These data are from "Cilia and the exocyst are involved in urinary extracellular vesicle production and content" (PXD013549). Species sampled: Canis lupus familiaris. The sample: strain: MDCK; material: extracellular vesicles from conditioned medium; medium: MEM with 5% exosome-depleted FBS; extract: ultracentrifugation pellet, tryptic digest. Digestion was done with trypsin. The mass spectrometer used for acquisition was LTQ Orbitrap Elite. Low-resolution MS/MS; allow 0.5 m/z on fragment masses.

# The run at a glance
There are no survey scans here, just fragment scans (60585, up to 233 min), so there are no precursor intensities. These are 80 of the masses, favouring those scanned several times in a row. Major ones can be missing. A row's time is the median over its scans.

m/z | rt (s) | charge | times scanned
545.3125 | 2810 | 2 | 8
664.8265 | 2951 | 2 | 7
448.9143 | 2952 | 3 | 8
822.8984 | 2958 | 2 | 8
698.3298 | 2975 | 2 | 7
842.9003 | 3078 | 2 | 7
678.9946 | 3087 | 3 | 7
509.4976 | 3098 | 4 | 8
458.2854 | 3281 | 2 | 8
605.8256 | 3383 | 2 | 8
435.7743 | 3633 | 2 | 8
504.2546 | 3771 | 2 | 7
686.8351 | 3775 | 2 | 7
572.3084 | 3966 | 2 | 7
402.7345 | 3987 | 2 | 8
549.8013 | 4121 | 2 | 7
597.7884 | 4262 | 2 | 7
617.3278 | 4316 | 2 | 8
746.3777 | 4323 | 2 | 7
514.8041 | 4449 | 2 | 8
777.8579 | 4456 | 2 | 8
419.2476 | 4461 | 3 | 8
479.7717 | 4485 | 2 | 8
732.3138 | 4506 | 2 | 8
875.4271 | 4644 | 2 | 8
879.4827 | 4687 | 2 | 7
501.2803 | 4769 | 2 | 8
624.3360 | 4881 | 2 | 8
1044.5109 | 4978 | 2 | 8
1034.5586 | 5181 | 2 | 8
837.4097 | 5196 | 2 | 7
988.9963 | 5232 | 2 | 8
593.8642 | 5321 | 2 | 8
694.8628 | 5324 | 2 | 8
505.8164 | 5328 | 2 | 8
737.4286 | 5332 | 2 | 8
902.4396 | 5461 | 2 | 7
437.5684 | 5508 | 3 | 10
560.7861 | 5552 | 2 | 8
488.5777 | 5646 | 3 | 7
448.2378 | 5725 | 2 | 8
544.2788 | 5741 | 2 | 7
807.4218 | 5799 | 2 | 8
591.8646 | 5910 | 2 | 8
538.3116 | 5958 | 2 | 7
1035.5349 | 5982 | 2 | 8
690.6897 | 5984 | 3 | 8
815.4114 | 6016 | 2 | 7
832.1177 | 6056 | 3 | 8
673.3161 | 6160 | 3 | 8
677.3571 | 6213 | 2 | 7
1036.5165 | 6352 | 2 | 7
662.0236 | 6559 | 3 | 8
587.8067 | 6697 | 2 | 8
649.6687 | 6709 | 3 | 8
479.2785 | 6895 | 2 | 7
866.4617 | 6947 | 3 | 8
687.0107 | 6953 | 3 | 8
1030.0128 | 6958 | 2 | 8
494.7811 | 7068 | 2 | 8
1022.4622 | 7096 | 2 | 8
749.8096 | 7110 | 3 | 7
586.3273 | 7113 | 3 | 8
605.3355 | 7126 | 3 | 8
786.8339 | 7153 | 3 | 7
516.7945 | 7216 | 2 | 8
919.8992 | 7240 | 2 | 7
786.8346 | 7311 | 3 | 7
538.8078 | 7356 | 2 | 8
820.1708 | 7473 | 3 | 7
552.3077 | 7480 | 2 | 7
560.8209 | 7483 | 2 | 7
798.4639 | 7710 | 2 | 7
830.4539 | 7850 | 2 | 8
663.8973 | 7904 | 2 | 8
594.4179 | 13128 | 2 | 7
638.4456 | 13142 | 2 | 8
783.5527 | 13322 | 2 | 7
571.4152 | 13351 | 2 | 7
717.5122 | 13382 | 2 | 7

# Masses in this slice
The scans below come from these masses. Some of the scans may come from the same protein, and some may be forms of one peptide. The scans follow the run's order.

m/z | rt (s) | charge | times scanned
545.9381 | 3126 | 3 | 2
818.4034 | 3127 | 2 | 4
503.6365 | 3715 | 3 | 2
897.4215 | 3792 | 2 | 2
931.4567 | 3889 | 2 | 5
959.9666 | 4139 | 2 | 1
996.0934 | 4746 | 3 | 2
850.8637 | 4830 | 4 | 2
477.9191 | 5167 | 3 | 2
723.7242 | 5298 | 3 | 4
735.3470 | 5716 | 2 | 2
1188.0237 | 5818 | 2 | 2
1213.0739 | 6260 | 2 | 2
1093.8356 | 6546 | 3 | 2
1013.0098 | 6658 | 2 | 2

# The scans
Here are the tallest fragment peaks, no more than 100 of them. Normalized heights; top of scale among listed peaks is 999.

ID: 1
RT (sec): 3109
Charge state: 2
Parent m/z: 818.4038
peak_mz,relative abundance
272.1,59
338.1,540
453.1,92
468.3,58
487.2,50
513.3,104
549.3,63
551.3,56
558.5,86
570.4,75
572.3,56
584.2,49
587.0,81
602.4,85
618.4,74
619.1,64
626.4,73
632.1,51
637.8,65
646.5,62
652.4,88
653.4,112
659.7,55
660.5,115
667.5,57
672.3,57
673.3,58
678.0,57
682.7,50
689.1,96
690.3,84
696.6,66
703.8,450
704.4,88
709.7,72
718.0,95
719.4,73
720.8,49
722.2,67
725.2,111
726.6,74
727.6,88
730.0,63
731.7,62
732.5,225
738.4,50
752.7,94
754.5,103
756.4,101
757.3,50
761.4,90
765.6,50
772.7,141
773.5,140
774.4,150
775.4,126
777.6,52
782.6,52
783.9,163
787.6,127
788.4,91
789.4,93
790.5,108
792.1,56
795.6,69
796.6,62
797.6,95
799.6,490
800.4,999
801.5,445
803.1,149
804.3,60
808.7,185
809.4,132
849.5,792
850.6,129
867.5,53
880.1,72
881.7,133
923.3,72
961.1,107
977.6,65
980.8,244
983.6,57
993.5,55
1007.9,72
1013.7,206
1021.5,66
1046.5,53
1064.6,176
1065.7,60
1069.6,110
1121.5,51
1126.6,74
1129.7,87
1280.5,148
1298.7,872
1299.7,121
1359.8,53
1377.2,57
Matches: {"[Carbamidomethyl]-GDSPASSKPVSIDYR": "uncertain", "GD[Carbamidomethyl]SPASSKPVSIDYR": "outside chance"}
The peaks do not settle the modification site.
From: Fibronectin (FN1, Q28275), if the peptide is right
Fragment annotation (top candidate): y2 (338.1); y3 (453.1); y4-NH3 (549.3); b6 (572.3); y5 (653.4); y12++ (660.5); y13++ (703.8); y14++ (761.4); precursor-H2O++ (809.4); y7 (849.5); y7 13C (850.6); b9-NH3 (867.5); y8 (977.6); y9-H2O (1046.5); y9 (1064.6); y9 13C (1065.7); b13 (1298.7); b13 13C (1299.7)

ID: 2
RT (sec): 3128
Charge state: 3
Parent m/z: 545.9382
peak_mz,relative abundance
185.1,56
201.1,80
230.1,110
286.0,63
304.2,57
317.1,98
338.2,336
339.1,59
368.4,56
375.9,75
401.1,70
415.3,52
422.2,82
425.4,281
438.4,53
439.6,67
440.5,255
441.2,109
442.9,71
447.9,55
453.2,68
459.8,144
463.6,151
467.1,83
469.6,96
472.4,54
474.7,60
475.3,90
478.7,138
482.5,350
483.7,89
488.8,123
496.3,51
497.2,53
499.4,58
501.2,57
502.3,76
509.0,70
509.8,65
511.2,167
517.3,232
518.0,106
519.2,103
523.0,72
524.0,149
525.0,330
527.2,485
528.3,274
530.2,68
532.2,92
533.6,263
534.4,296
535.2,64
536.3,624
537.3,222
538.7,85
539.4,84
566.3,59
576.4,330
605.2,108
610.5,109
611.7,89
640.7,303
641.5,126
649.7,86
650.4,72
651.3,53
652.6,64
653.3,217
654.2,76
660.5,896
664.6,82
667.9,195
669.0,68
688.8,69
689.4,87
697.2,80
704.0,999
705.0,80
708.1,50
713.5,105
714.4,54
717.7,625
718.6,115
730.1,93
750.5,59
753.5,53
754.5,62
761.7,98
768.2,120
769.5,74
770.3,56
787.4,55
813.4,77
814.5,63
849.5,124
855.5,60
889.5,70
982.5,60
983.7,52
Matches: {"[Carbamidomethyl]-GDSPASSKPVSIDYR": "uncertain", "GD[Carbamidomethyl]SPASSKPVSIDYR": "uncertain"}
The peaks do not settle the modification site.
From: Fibronectin (FN1, Q28275), if the peptide is right
Fragment annotation (top candidate): b2 (230.1); b3 (317.1); y2 (338.2); y7++ (425.4); b9++ (442.9); y3 (453.2); b5-H2O (467.1); y4 (566.3); y10++ (576.4); b13-H2O++ (640.7); y5 (653.3); y5 13C (654.2); y12++ (660.5); y13++ (704.0); y14++ (761.7); b8 (787.4); y7 (849.5)

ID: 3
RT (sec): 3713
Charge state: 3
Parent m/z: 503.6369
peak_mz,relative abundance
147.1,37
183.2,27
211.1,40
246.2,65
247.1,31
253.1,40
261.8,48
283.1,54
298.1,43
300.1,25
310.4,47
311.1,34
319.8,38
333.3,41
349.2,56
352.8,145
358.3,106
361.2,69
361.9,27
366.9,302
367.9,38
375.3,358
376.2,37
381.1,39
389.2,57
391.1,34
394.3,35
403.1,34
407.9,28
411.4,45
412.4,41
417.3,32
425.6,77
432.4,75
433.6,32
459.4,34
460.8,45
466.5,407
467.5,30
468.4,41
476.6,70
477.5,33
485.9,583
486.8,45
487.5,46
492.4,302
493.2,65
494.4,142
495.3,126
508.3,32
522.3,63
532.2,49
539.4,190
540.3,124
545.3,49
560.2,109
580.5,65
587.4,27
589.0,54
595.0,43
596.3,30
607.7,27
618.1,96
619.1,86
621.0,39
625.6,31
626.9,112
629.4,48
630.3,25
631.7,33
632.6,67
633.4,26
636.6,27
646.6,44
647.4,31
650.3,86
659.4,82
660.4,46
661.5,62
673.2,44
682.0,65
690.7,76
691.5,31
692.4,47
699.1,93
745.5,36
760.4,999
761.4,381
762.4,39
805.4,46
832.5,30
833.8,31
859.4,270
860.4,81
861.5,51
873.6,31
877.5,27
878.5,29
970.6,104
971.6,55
Matches: {"KKPGQPITVQVWK": "secure"}
From: Calpain-5 (CAPN5, A0A8C0P1B0)
Fragment annotation: y1 (147.1); b7++ (375.3); b4-NH3 (394.3); b4 (411.4); y3 (432.4); b9-H2O++ (466.5); y8++ (485.9); b5 or b10++ (539.4); y4 (560.2); y11-H2O++ (618.1); y11++ (626.9); y5 (659.4); y5 13C (660.4); y6 (760.4); y6 13C (761.4); y7 (873.6); y8 (970.6); y8 13C (971.6)

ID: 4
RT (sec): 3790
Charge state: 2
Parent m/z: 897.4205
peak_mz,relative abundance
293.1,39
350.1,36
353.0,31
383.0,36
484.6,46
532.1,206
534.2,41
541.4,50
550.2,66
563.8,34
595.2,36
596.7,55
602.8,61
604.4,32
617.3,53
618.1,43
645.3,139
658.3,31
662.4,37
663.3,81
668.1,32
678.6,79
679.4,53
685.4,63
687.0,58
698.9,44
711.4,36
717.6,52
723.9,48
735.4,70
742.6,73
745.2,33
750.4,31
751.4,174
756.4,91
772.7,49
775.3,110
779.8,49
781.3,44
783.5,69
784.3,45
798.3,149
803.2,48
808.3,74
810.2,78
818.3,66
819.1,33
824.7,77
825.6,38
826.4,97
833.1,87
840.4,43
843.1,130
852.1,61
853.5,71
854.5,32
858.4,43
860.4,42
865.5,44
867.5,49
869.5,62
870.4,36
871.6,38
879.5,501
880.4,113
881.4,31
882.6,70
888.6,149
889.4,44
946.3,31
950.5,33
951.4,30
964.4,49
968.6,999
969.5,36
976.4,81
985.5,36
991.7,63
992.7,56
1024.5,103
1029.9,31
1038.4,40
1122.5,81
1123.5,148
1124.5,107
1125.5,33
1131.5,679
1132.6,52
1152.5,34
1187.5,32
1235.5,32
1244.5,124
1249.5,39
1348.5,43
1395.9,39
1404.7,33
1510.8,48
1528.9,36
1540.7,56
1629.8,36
Matches: {"EYEGAIYPDNTIGSHK": "secure"}
From: Ceruloplasmin (CP, A0A8C0S5L9)
Fragment annotation: b2 (293.1); b5-H2O (532.1); y5 (541.4); b5 (550.2); b6-H2O (645.3); b6 (663.3); y14++ (751.4); y7 (756.4); a7 (798.3); b7-H2O (808.3); b7 (826.4); y15++ (833.1); y8-H2O (853.5); y8 (871.6); precursor-H2O++ (888.6); y9-H2O (950.5); y9 (968.6); y9 13C (969.5); b9 (1038.4); y10 (1131.5); y10 13C (1132.6); b10 (1152.5); b11-H2O (1235.5); y11 (1244.5); b14 (1510.8); b15-H2O (1629.8)

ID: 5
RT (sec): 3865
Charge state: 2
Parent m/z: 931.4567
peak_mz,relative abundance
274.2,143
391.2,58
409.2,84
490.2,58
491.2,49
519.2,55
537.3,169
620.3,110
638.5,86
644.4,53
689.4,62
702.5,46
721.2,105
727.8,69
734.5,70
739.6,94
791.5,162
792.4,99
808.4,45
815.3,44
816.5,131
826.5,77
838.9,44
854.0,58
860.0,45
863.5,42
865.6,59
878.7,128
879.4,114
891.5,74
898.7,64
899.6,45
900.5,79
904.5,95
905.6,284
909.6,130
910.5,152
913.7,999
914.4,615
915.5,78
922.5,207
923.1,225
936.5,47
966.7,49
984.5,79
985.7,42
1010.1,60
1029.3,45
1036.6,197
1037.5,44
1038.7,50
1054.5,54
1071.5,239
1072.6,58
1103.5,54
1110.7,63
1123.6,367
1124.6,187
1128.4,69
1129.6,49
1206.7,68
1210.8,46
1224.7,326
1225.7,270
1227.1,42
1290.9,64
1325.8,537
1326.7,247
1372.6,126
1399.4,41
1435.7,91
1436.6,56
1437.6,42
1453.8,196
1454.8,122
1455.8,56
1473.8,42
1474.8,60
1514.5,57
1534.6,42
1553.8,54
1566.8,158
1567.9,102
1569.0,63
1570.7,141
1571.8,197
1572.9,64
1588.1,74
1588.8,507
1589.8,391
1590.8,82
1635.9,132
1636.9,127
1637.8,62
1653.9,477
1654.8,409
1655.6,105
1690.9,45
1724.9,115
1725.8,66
Matches: {"HASLQTTSTGSGPFTDVR": "secure"}
From: Fibronectin (FN1, Q28275)
Fragment annotation: y2 (274.2); b4 (409.2); y4 (490.2); b5 (537.3); b6-H2O or y5-NH3 (620.3); b6 (638.5); y6 (734.5); b7 (739.6); y7 (791.5); y7 13C (792.4); b8-H2O (808.4); b8 (826.5); y8 (878.7); b9-NH3 (910.5); precursor-H2O++ (922.5); b10-H2O (966.7); b10 (984.5); b10 13C (985.7); y10 (1036.6); y10 13C (1037.5); b11-NH3 (1054.5); b11 (1071.5); b11 13C (1072.6); b12-H2O (1110.7); y11 (1123.6); y11 13C (1124.6); y12-H2O (1206.7); y12 (1224.7); b13 (1225.7); y13 (1325.8); y13 13C (1326.7); b14 (1372.6); y14-H2O (1435.7); y14-H2O 13C (1436.6); y14 (1453.8); y14 13C (1454.8); b15 (1473.8); y15 (1566.8); y15 13C (1567.9); b16-H2O (1570.7); b16-NH3 (1571.8); b16-NH3 13C (1572.9); b16 (1588.8); b16 13C (1589.8); y16-H2O (1635.9); y16 (1653.9); y16 13C (1654.8); y17 (1724.9); y17 13C (1725.8)

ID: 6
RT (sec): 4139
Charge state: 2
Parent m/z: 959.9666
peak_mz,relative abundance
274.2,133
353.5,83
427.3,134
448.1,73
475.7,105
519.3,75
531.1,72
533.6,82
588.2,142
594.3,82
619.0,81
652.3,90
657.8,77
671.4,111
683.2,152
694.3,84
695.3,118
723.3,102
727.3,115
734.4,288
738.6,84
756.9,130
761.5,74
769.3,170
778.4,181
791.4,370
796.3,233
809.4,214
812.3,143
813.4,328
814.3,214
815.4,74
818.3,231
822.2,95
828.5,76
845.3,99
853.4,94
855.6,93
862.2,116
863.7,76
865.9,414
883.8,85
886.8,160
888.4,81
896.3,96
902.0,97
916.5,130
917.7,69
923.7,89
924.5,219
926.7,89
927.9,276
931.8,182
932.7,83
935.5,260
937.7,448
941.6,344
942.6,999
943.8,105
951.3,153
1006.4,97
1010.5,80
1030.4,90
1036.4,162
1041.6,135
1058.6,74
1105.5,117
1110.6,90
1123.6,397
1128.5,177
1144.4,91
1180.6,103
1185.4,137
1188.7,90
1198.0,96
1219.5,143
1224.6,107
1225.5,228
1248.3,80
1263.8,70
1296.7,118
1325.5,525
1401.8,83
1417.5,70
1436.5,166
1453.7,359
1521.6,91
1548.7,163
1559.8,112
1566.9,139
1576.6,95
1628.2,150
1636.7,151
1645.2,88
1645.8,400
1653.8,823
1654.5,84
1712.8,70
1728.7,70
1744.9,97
Against scan 5, this peptide measures about 57.02 Da heavier. Shared peaks include scan 5's y7, y10, y11, y12, y13, y14, y15 and y16. Shifted by that mass: scan 5's b5 to 594.3, b6 to 695.3, b7 to 796.3, b10 to 1041.6, b11 to 1128.5.
Matches: {"[Carbamidomethyl]-HASLQTTSTGSGPFTDVR": "uncertain", "H[Carbamidomethyl]ASLQTTSTGSGPFTDVR": "outside chance"}
The peaks do not settle the modification site.
From: Fibronectin (FN1, Q28275), if the peptide is right
Fragment annotation (top candidate): y2 (274.2); b5 (594.3); b6 (695.3); y6 (734.4); b7-H2O (778.4); y7 (791.4); b7 (796.3); y9 (935.5); y10 (1036.4); b10 (1041.6); y11-H2O (1105.5); b11-H2O (1110.6); y11 (1123.6); b11 (1128.5); y12 (1224.6); y13 (1325.5); y14 (1453.7); y15 (1566.9); b16 (1645.8); y16 (1653.8); b17 (1744.9)

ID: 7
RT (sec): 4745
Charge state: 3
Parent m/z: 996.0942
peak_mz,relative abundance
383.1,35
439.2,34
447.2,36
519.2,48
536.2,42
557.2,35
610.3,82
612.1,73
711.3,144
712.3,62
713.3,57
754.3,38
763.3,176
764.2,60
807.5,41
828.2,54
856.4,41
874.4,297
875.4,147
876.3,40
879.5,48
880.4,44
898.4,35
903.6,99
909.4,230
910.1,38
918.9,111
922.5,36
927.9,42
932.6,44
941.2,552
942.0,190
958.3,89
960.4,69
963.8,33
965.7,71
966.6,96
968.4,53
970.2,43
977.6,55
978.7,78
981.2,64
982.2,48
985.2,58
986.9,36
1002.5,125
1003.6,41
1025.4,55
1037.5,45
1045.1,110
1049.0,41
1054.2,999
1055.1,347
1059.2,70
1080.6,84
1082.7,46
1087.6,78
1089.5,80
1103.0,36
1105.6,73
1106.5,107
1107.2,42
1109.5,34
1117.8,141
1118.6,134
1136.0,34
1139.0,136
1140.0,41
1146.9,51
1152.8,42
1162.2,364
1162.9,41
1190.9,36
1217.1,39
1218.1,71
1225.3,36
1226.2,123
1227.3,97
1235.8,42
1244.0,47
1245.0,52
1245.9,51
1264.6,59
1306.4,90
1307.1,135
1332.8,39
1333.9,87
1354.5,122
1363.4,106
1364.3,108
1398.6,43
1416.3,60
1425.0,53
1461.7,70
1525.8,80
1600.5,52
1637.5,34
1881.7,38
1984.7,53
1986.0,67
Matches: {"[Carbamidomethyl]-GFNC[Carbamidomethyl]ESKPEPEETC[Carbamidomethyl]FDKYTGNTYR": "favoured"}
From: Fibronectin (FN1, Q28275), if the peptide is right
Fragment annotation: y3 (439.2); b4-NH3 (519.2); y5 (610.3); y6 (711.3); y6 13C (712.3); y12++ (763.3); y7-H2O (856.4); y7 (874.4); y7 13C (875.4); y22+++ (909.4); y15++ (941.2); y23+++ (958.3); b8-NH3 (960.4); y8 (1002.5); y8 13C (1003.6); y17-H2O++ (1045.1); y17++ (1054.2); b9-NH3 (1089.5); b9 (1106.5); y18++ (1117.8); y20++ (1226.2); y10 (1264.6); y21++ (1306.4); y22++ (1363.4); b12 (1461.7); y12 (1525.8); b16 (1984.7)

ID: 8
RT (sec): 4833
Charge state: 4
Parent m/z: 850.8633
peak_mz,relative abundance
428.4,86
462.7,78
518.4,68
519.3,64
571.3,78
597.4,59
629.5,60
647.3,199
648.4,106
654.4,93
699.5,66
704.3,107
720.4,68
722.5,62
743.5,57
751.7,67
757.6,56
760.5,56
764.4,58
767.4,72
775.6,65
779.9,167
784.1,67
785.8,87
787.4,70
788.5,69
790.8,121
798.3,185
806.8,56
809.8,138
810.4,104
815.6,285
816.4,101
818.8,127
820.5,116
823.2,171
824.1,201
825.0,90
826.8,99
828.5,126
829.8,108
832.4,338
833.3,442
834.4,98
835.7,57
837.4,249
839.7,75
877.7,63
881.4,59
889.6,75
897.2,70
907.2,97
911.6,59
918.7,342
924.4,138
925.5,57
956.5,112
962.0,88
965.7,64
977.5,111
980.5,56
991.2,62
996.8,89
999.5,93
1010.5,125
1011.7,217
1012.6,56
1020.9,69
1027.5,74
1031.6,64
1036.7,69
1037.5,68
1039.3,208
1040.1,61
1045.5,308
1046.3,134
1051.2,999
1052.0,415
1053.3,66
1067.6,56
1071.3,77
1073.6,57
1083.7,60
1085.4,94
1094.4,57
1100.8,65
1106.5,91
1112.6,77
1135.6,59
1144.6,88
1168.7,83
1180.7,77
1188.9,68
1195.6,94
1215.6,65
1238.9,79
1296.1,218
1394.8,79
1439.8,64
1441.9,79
Matches: {"TFYSC[Carbamidomethyl]TTEGRQDGHLWC[Carbamidomethyl]STTSNYEQDQK picked at isotope +1": "favoured", "TFYSC[Carbamidomethyl]TTEGRQ[Deamidated]DGHLWC[Carbamidomethyl]STTSNYEQDQK": "outside chance"}
Either deamidation, or the instrument picked a heavier isotope.
From: Fibronectin (FN1, Q28275)
Fragment annotation (top candidate): y4 (518.4); y5 (647.3); y5 13C (648.4); b6 (760.5); y6 (810.4); y13++ (824.1); a7 (833.3); b23+++ (918.7); y7 (924.4); y7 13C (925.5); y16++ (977.5); y8 (1011.7); y8 13C (1012.6); y9 (1112.6); b19++ (1144.6)

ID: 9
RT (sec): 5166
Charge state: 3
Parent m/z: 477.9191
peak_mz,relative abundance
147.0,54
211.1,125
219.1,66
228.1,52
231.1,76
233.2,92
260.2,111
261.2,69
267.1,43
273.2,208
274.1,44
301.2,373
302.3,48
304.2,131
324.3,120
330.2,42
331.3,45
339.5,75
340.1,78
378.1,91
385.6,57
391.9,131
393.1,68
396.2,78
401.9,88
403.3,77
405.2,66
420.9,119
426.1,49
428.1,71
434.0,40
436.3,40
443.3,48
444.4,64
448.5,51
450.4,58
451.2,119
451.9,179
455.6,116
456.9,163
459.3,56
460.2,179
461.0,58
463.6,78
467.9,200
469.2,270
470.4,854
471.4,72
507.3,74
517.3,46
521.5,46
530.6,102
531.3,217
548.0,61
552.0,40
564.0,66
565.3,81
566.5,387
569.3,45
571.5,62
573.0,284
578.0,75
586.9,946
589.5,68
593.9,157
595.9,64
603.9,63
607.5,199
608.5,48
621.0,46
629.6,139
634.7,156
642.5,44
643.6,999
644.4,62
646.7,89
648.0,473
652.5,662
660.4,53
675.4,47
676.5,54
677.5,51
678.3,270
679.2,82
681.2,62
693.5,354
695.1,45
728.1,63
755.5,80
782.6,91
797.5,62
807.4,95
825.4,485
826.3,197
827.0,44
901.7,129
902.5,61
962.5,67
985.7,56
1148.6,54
Matches: {"HYTEFFHPILK": "secure"}
From: Ceruloplasmin (CP, A0A8C0S5L9)
Fragment annotation: y2 (260.2); a2 (273.2); b2 (301.2); y5++ (304.2); y6++ or y9+++ (378.1); y7++ (451.2); y4 (470.4); y4 13C (471.4); b8++ (530.6); b4 (531.3); y9++ (566.5); b9++ (586.9); y5 (607.5); y5 13C (608.5); b10++ (643.6); y10++ (648.0); b5-H2O (660.4); b5 (678.3); b5 13C (679.2); b6-H2O (807.4); b6 (825.4); b6 13C (826.3); y7 (901.7); b7 (962.5)

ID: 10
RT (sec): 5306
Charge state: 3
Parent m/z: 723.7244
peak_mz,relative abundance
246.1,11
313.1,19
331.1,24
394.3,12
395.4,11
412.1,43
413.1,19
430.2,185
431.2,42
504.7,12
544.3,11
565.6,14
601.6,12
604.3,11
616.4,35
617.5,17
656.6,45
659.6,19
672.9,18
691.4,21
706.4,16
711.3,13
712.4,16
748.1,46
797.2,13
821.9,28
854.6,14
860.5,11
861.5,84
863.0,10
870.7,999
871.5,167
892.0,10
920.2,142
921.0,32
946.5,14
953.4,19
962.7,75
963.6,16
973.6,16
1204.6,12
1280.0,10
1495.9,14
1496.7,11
Matches: {"SDKVPPPRDLQFVEVTDVK": "probable"}
From: Fibronectin (FN1, Q28275)
Fragment annotation: b3 (331.1); b4 (430.2); b4 13C (431.2); y17+++ (656.6); y14++ (821.9); y15-H2O++ (861.5); y15++ (870.7); y16++ (920.2); b17++ (962.7)

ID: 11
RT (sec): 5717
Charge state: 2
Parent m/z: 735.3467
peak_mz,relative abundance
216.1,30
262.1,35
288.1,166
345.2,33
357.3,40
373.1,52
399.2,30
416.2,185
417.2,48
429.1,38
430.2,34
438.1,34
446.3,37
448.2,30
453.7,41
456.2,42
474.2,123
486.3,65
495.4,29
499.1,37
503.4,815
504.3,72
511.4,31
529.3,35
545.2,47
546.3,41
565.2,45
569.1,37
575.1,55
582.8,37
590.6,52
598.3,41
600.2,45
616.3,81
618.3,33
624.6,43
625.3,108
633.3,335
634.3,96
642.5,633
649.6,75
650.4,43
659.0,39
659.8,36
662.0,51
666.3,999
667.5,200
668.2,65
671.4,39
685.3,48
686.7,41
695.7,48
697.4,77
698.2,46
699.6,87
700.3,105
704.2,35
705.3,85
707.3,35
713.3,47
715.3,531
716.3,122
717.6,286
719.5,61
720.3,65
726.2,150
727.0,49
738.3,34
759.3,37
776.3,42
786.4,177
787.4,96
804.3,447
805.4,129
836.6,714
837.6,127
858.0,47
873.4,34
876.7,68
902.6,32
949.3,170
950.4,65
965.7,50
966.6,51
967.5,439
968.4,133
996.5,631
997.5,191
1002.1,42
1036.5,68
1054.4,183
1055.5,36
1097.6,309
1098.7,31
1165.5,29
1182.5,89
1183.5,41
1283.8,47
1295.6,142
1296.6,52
Matches: {"GEWTC[Carbamidomethyl]VAYSQLR": "secure"}
From: Fibronectin (FN1, Q28275)
Fragment annotation: y2 (288.1); a3 (345.2); b3 (373.1); y3 (416.2); y3 13C (417.2); a4 (446.3); b4-H2O (456.2); b4 (474.2); y4-NH3 (486.3); y4 (503.4); y4 13C (504.3); b5-H2O (616.3); y10-H2O++ (633.3); y10++ (642.5); y5 (666.3); y5 13C (667.5); a6 (705.3); b6-H2O (715.3); b6-H2O 13C (716.3); y6-H2O (719.5); precursor-H2O++ (726.2); b7-H2O (786.4); b7-H2O 13C (787.4); b7 (804.3); b7 13C (805.4); y7 (836.6); y7 13C (837.6); b8 (967.5); b8 13C (968.4); y8 (996.5); y8 13C (997.5); b9-H2O (1036.5); b9 (1054.4); b9 13C (1055.5); y9 (1097.6); y9 13C (1098.7); b10-NH3 (1165.5); b10 (1182.5); b10 13C (1183.5); b11 (1295.6); b11 13C (1296.6)

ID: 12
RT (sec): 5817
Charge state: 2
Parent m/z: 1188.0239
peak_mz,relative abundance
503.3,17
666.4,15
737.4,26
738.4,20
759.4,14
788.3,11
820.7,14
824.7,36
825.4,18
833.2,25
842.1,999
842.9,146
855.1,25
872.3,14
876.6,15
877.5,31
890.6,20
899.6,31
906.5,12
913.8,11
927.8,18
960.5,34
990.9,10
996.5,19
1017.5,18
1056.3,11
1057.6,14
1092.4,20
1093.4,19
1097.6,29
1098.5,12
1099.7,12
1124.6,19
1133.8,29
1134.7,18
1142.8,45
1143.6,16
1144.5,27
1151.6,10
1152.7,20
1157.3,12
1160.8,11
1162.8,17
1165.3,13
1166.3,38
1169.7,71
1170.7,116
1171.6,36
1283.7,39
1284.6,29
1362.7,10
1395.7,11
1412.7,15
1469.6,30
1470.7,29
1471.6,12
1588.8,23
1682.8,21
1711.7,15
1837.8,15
Matches: {"C[Carbamidomethyl]TC[Carbamidomethyl]VGN[Deamidated]GRGEWTC[Carbamidomethyl]VAYSQLR": "secure"}
From: Fibronectin (FN1, Q28275)
Fragment annotation: y6 (737.4); y14++ (842.1); y15++ (899.6); y9 (1097.6); y9 13C (1098.5); y10 (1283.7); y10 13C (1284.6); y12 (1469.6); y12 13C (1470.7); y14 (1682.8)

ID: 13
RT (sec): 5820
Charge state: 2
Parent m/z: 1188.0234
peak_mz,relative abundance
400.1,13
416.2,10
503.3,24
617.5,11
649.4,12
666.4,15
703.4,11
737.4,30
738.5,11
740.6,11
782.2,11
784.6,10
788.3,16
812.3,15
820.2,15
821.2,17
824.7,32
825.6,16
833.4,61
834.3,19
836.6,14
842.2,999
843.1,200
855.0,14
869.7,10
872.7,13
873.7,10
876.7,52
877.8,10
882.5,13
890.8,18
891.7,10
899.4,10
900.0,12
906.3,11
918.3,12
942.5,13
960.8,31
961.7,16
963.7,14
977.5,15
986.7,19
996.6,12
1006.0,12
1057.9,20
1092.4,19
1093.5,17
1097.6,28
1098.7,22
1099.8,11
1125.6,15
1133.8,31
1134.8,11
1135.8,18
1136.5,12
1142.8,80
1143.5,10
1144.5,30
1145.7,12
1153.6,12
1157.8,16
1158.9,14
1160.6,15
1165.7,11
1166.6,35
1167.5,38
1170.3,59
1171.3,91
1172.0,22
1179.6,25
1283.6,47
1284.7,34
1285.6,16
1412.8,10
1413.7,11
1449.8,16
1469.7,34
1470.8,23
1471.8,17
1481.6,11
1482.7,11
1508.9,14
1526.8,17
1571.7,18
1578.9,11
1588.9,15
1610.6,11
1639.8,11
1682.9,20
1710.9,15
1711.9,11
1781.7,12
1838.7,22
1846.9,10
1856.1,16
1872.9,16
The same precursor as scan 12 and at about the same time. The peaks in common include scan 12's y6, y9, y10, y12 and y14++.
Matches: {"C[Carbamidomethyl]TC[Carbamidomethyl]VGN[Deamidated]GRGEWTC[Carbamidomethyl]VAYSQLR": "secure"}
From: Fibronectin (FN1, Q28275)
Fragment annotation: y6 (737.4); y6 13C (738.5); y14++ (842.2); y9 (1097.6); y9 13C (1098.7); y10 (1283.6); y10 13C (1284.7); y12 (1469.7); y12 13C (1470.8)

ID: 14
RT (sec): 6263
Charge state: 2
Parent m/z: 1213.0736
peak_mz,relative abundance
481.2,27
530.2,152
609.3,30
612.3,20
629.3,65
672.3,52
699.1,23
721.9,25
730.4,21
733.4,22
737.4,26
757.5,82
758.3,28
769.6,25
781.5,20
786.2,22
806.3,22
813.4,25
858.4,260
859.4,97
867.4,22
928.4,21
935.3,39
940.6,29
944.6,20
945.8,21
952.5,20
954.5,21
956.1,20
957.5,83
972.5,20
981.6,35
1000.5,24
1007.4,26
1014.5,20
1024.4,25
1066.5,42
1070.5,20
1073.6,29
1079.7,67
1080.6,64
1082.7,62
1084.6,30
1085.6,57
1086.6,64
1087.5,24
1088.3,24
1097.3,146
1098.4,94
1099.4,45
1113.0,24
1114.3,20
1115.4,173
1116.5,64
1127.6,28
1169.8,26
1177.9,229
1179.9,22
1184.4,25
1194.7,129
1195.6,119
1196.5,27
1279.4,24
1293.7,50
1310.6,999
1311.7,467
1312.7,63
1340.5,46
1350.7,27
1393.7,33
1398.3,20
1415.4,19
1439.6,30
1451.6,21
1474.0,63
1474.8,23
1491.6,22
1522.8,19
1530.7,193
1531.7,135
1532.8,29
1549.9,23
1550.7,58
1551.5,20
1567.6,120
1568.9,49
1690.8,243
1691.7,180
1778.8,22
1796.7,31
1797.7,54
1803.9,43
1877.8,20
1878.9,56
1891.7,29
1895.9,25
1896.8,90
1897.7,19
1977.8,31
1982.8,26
Matches: {"TC[Carbamidomethyl]WSSLC[Carbamidomethyl]GYPQQVTQVQVQR": "secure"}
From: Calpain-5 (CAPN5, A0A8C0P1B0)
Fragment annotation: y4 (530.2); y5-NH3 (612.3); y5 (629.3); y12++ (737.4); y6 (757.5); y7 (858.4); y7 13C (859.4); y8 (957.5); y9 (1085.6); b9-H2O (1097.3); b9-H2O 13C (1098.4); b9 (1115.4); b9 13C (1116.5); y11-NH3 (1293.7); y11 (1310.6); y11 13C (1311.7); b11 (1340.5); b12-NH3 (1451.6); y13 (1530.7); y13 13C (1531.7); b13-NH3 (1550.7); b13-NH3 13C (1551.5); b13 (1567.6); y14 (1690.8); y14 13C (1691.7); b15-H2O (1778.8); b15 (1796.7); y15 (1803.9); b16-H2O (1877.8); b16-NH3 (1878.9); b16 (1895.9)

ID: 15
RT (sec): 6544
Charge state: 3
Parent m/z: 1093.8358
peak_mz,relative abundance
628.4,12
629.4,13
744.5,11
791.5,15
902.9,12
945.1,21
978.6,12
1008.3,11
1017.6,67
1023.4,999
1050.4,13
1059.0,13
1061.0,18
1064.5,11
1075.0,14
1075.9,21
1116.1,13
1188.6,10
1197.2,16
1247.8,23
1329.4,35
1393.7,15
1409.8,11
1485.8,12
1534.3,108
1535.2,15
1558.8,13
Matches: {"VLPGQQYTYILDASQDHSPGEEDSNC[Carbamidomethyl]VTR": "probable"}
From: Ceruloplasmin (CP, A0A8C0S5L9)
Fragment annotation: y17++ (945.1); y27+++ (1023.4); y22++ (1247.8); y23++ (1329.4); y27++ (1534.3)

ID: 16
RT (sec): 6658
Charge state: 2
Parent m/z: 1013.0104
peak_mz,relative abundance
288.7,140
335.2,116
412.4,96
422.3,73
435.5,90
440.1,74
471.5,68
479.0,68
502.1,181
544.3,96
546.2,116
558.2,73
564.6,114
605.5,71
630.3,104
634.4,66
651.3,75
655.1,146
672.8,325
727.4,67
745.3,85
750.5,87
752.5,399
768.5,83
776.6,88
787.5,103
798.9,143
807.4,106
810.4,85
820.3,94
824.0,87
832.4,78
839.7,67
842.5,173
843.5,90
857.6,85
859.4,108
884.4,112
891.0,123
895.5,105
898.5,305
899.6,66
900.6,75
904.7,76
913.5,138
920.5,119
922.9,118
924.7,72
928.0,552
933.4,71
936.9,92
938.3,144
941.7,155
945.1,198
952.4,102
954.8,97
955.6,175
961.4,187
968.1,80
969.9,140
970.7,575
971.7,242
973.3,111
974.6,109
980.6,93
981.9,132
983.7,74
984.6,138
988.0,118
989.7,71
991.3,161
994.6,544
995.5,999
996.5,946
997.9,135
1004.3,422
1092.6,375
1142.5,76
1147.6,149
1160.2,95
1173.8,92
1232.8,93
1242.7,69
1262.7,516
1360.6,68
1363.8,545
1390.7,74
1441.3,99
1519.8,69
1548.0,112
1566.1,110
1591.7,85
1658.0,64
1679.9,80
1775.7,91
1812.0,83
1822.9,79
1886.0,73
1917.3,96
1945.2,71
Matches: {"NTFAEVTGLSPGVTYH[Carbamidomethyl]FK": "uncertain", "NTFAEVTGLSPGVTYHFK[Carbamidomethyl]": "outside chance"}
The peaks do not settle the modification site.
From: Fibronectin (FN1, Q28275), if the peptide is right
Fragment annotation (top candidate): a3 (335.2); y3-NH3 (471.5); b5-NH3 (546.2); y4 (651.3); b7-H2O (745.3); y5 (752.5); b8 (820.3); y15++ (832.4); b9 (933.4); precursor-H2O++ (1004.3); y9 (1092.6); y11 (1262.7); y12 (1363.8); b15-H2O (1519.8); y14 (1591.7)

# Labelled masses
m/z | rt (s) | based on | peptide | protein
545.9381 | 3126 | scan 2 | [Carbamidomethyl]-GDSPASSKPVSIDYR (only a guess) | FN1, if the peptide is right
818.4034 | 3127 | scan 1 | [Carbamidomethyl]-GDSPASSKPVSIDYR (uncertain) | FN1, if the peptide is right
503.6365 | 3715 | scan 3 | KKPGQPITVQVWK | CAPN5
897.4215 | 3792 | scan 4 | EYEGAIYPDNTIGSHK | Ceruloplasmin (A0A8C0S5L9)
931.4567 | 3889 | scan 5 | HASLQTTSTGSGPFTDVR | FN1
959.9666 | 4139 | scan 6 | [Carbamidomethyl]-HASLQTTSTGSGPFTDVR (uncertain) | FN1, if the peptide is right
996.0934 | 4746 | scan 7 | [Carbamidomethyl]-GFNC[Carbamidomethyl]ESKPEPEETC[Carbamidomethyl]FDKYTGNTYR (uncertain) | FN1, if the peptide is right
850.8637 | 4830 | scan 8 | TFYSC[Carbamidomethyl]TTEGRQDGHLWC[Carbamidomethyl]STTSNYEQDQK picked at isotope +1 (uncertain) | FN1
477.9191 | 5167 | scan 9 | HYTEFFHPILK | Ceruloplasmin (A0A8C0S5L9)
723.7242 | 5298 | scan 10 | SDKVPPPRDLQFVEVTDVK | FN1
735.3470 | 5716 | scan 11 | GEWTC[Carbamidomethyl]VAYSQLR | FN1
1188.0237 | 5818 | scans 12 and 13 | C[Carbamidomethyl]TC[Carbamidomethyl]VGN[Deamidated]GRGEWTC[Carbamidomethyl]VAYSQLR | FN1
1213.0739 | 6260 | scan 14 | TC[Carbamidomethyl]WSSLC[Carbamidomethyl]GYPQQVTQVQVQR | CAPN5
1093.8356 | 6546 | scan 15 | VLPGQQYTYILDASQDHSPGEEDSNC[Carbamidomethyl]VTR | Ceruloplasmin (A0A8C0S5L9)
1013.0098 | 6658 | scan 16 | NTFAEVTGLSPGVTYH[Carbamidomethyl]FK (uncertain) | FN1, if the peptide is right

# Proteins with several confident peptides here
- Scans 3 and 14: 2 peptides of Calpain-5 (CAPN5, A0A8C0P1B0). These scans cover residues 506-525 and 571-583 of its 640 residues.
- Scans 4, 9 and 15: 3 peptides of Ceruloplasmin (CP, A0A8C0S5L9). These scans cover residues 129-144, 149-177 and 903-913 of its 1094 residues.
- Scans 5, 8, 10, 11, 12 and 13: 5 peptides of Fibronectin (FN1, Q28275). These scans cover residues 250-267, 347-374, 460-479 and 868-886 of its 2208 residues. Scans 1, 2, 6, 7 and 16 may belong here too.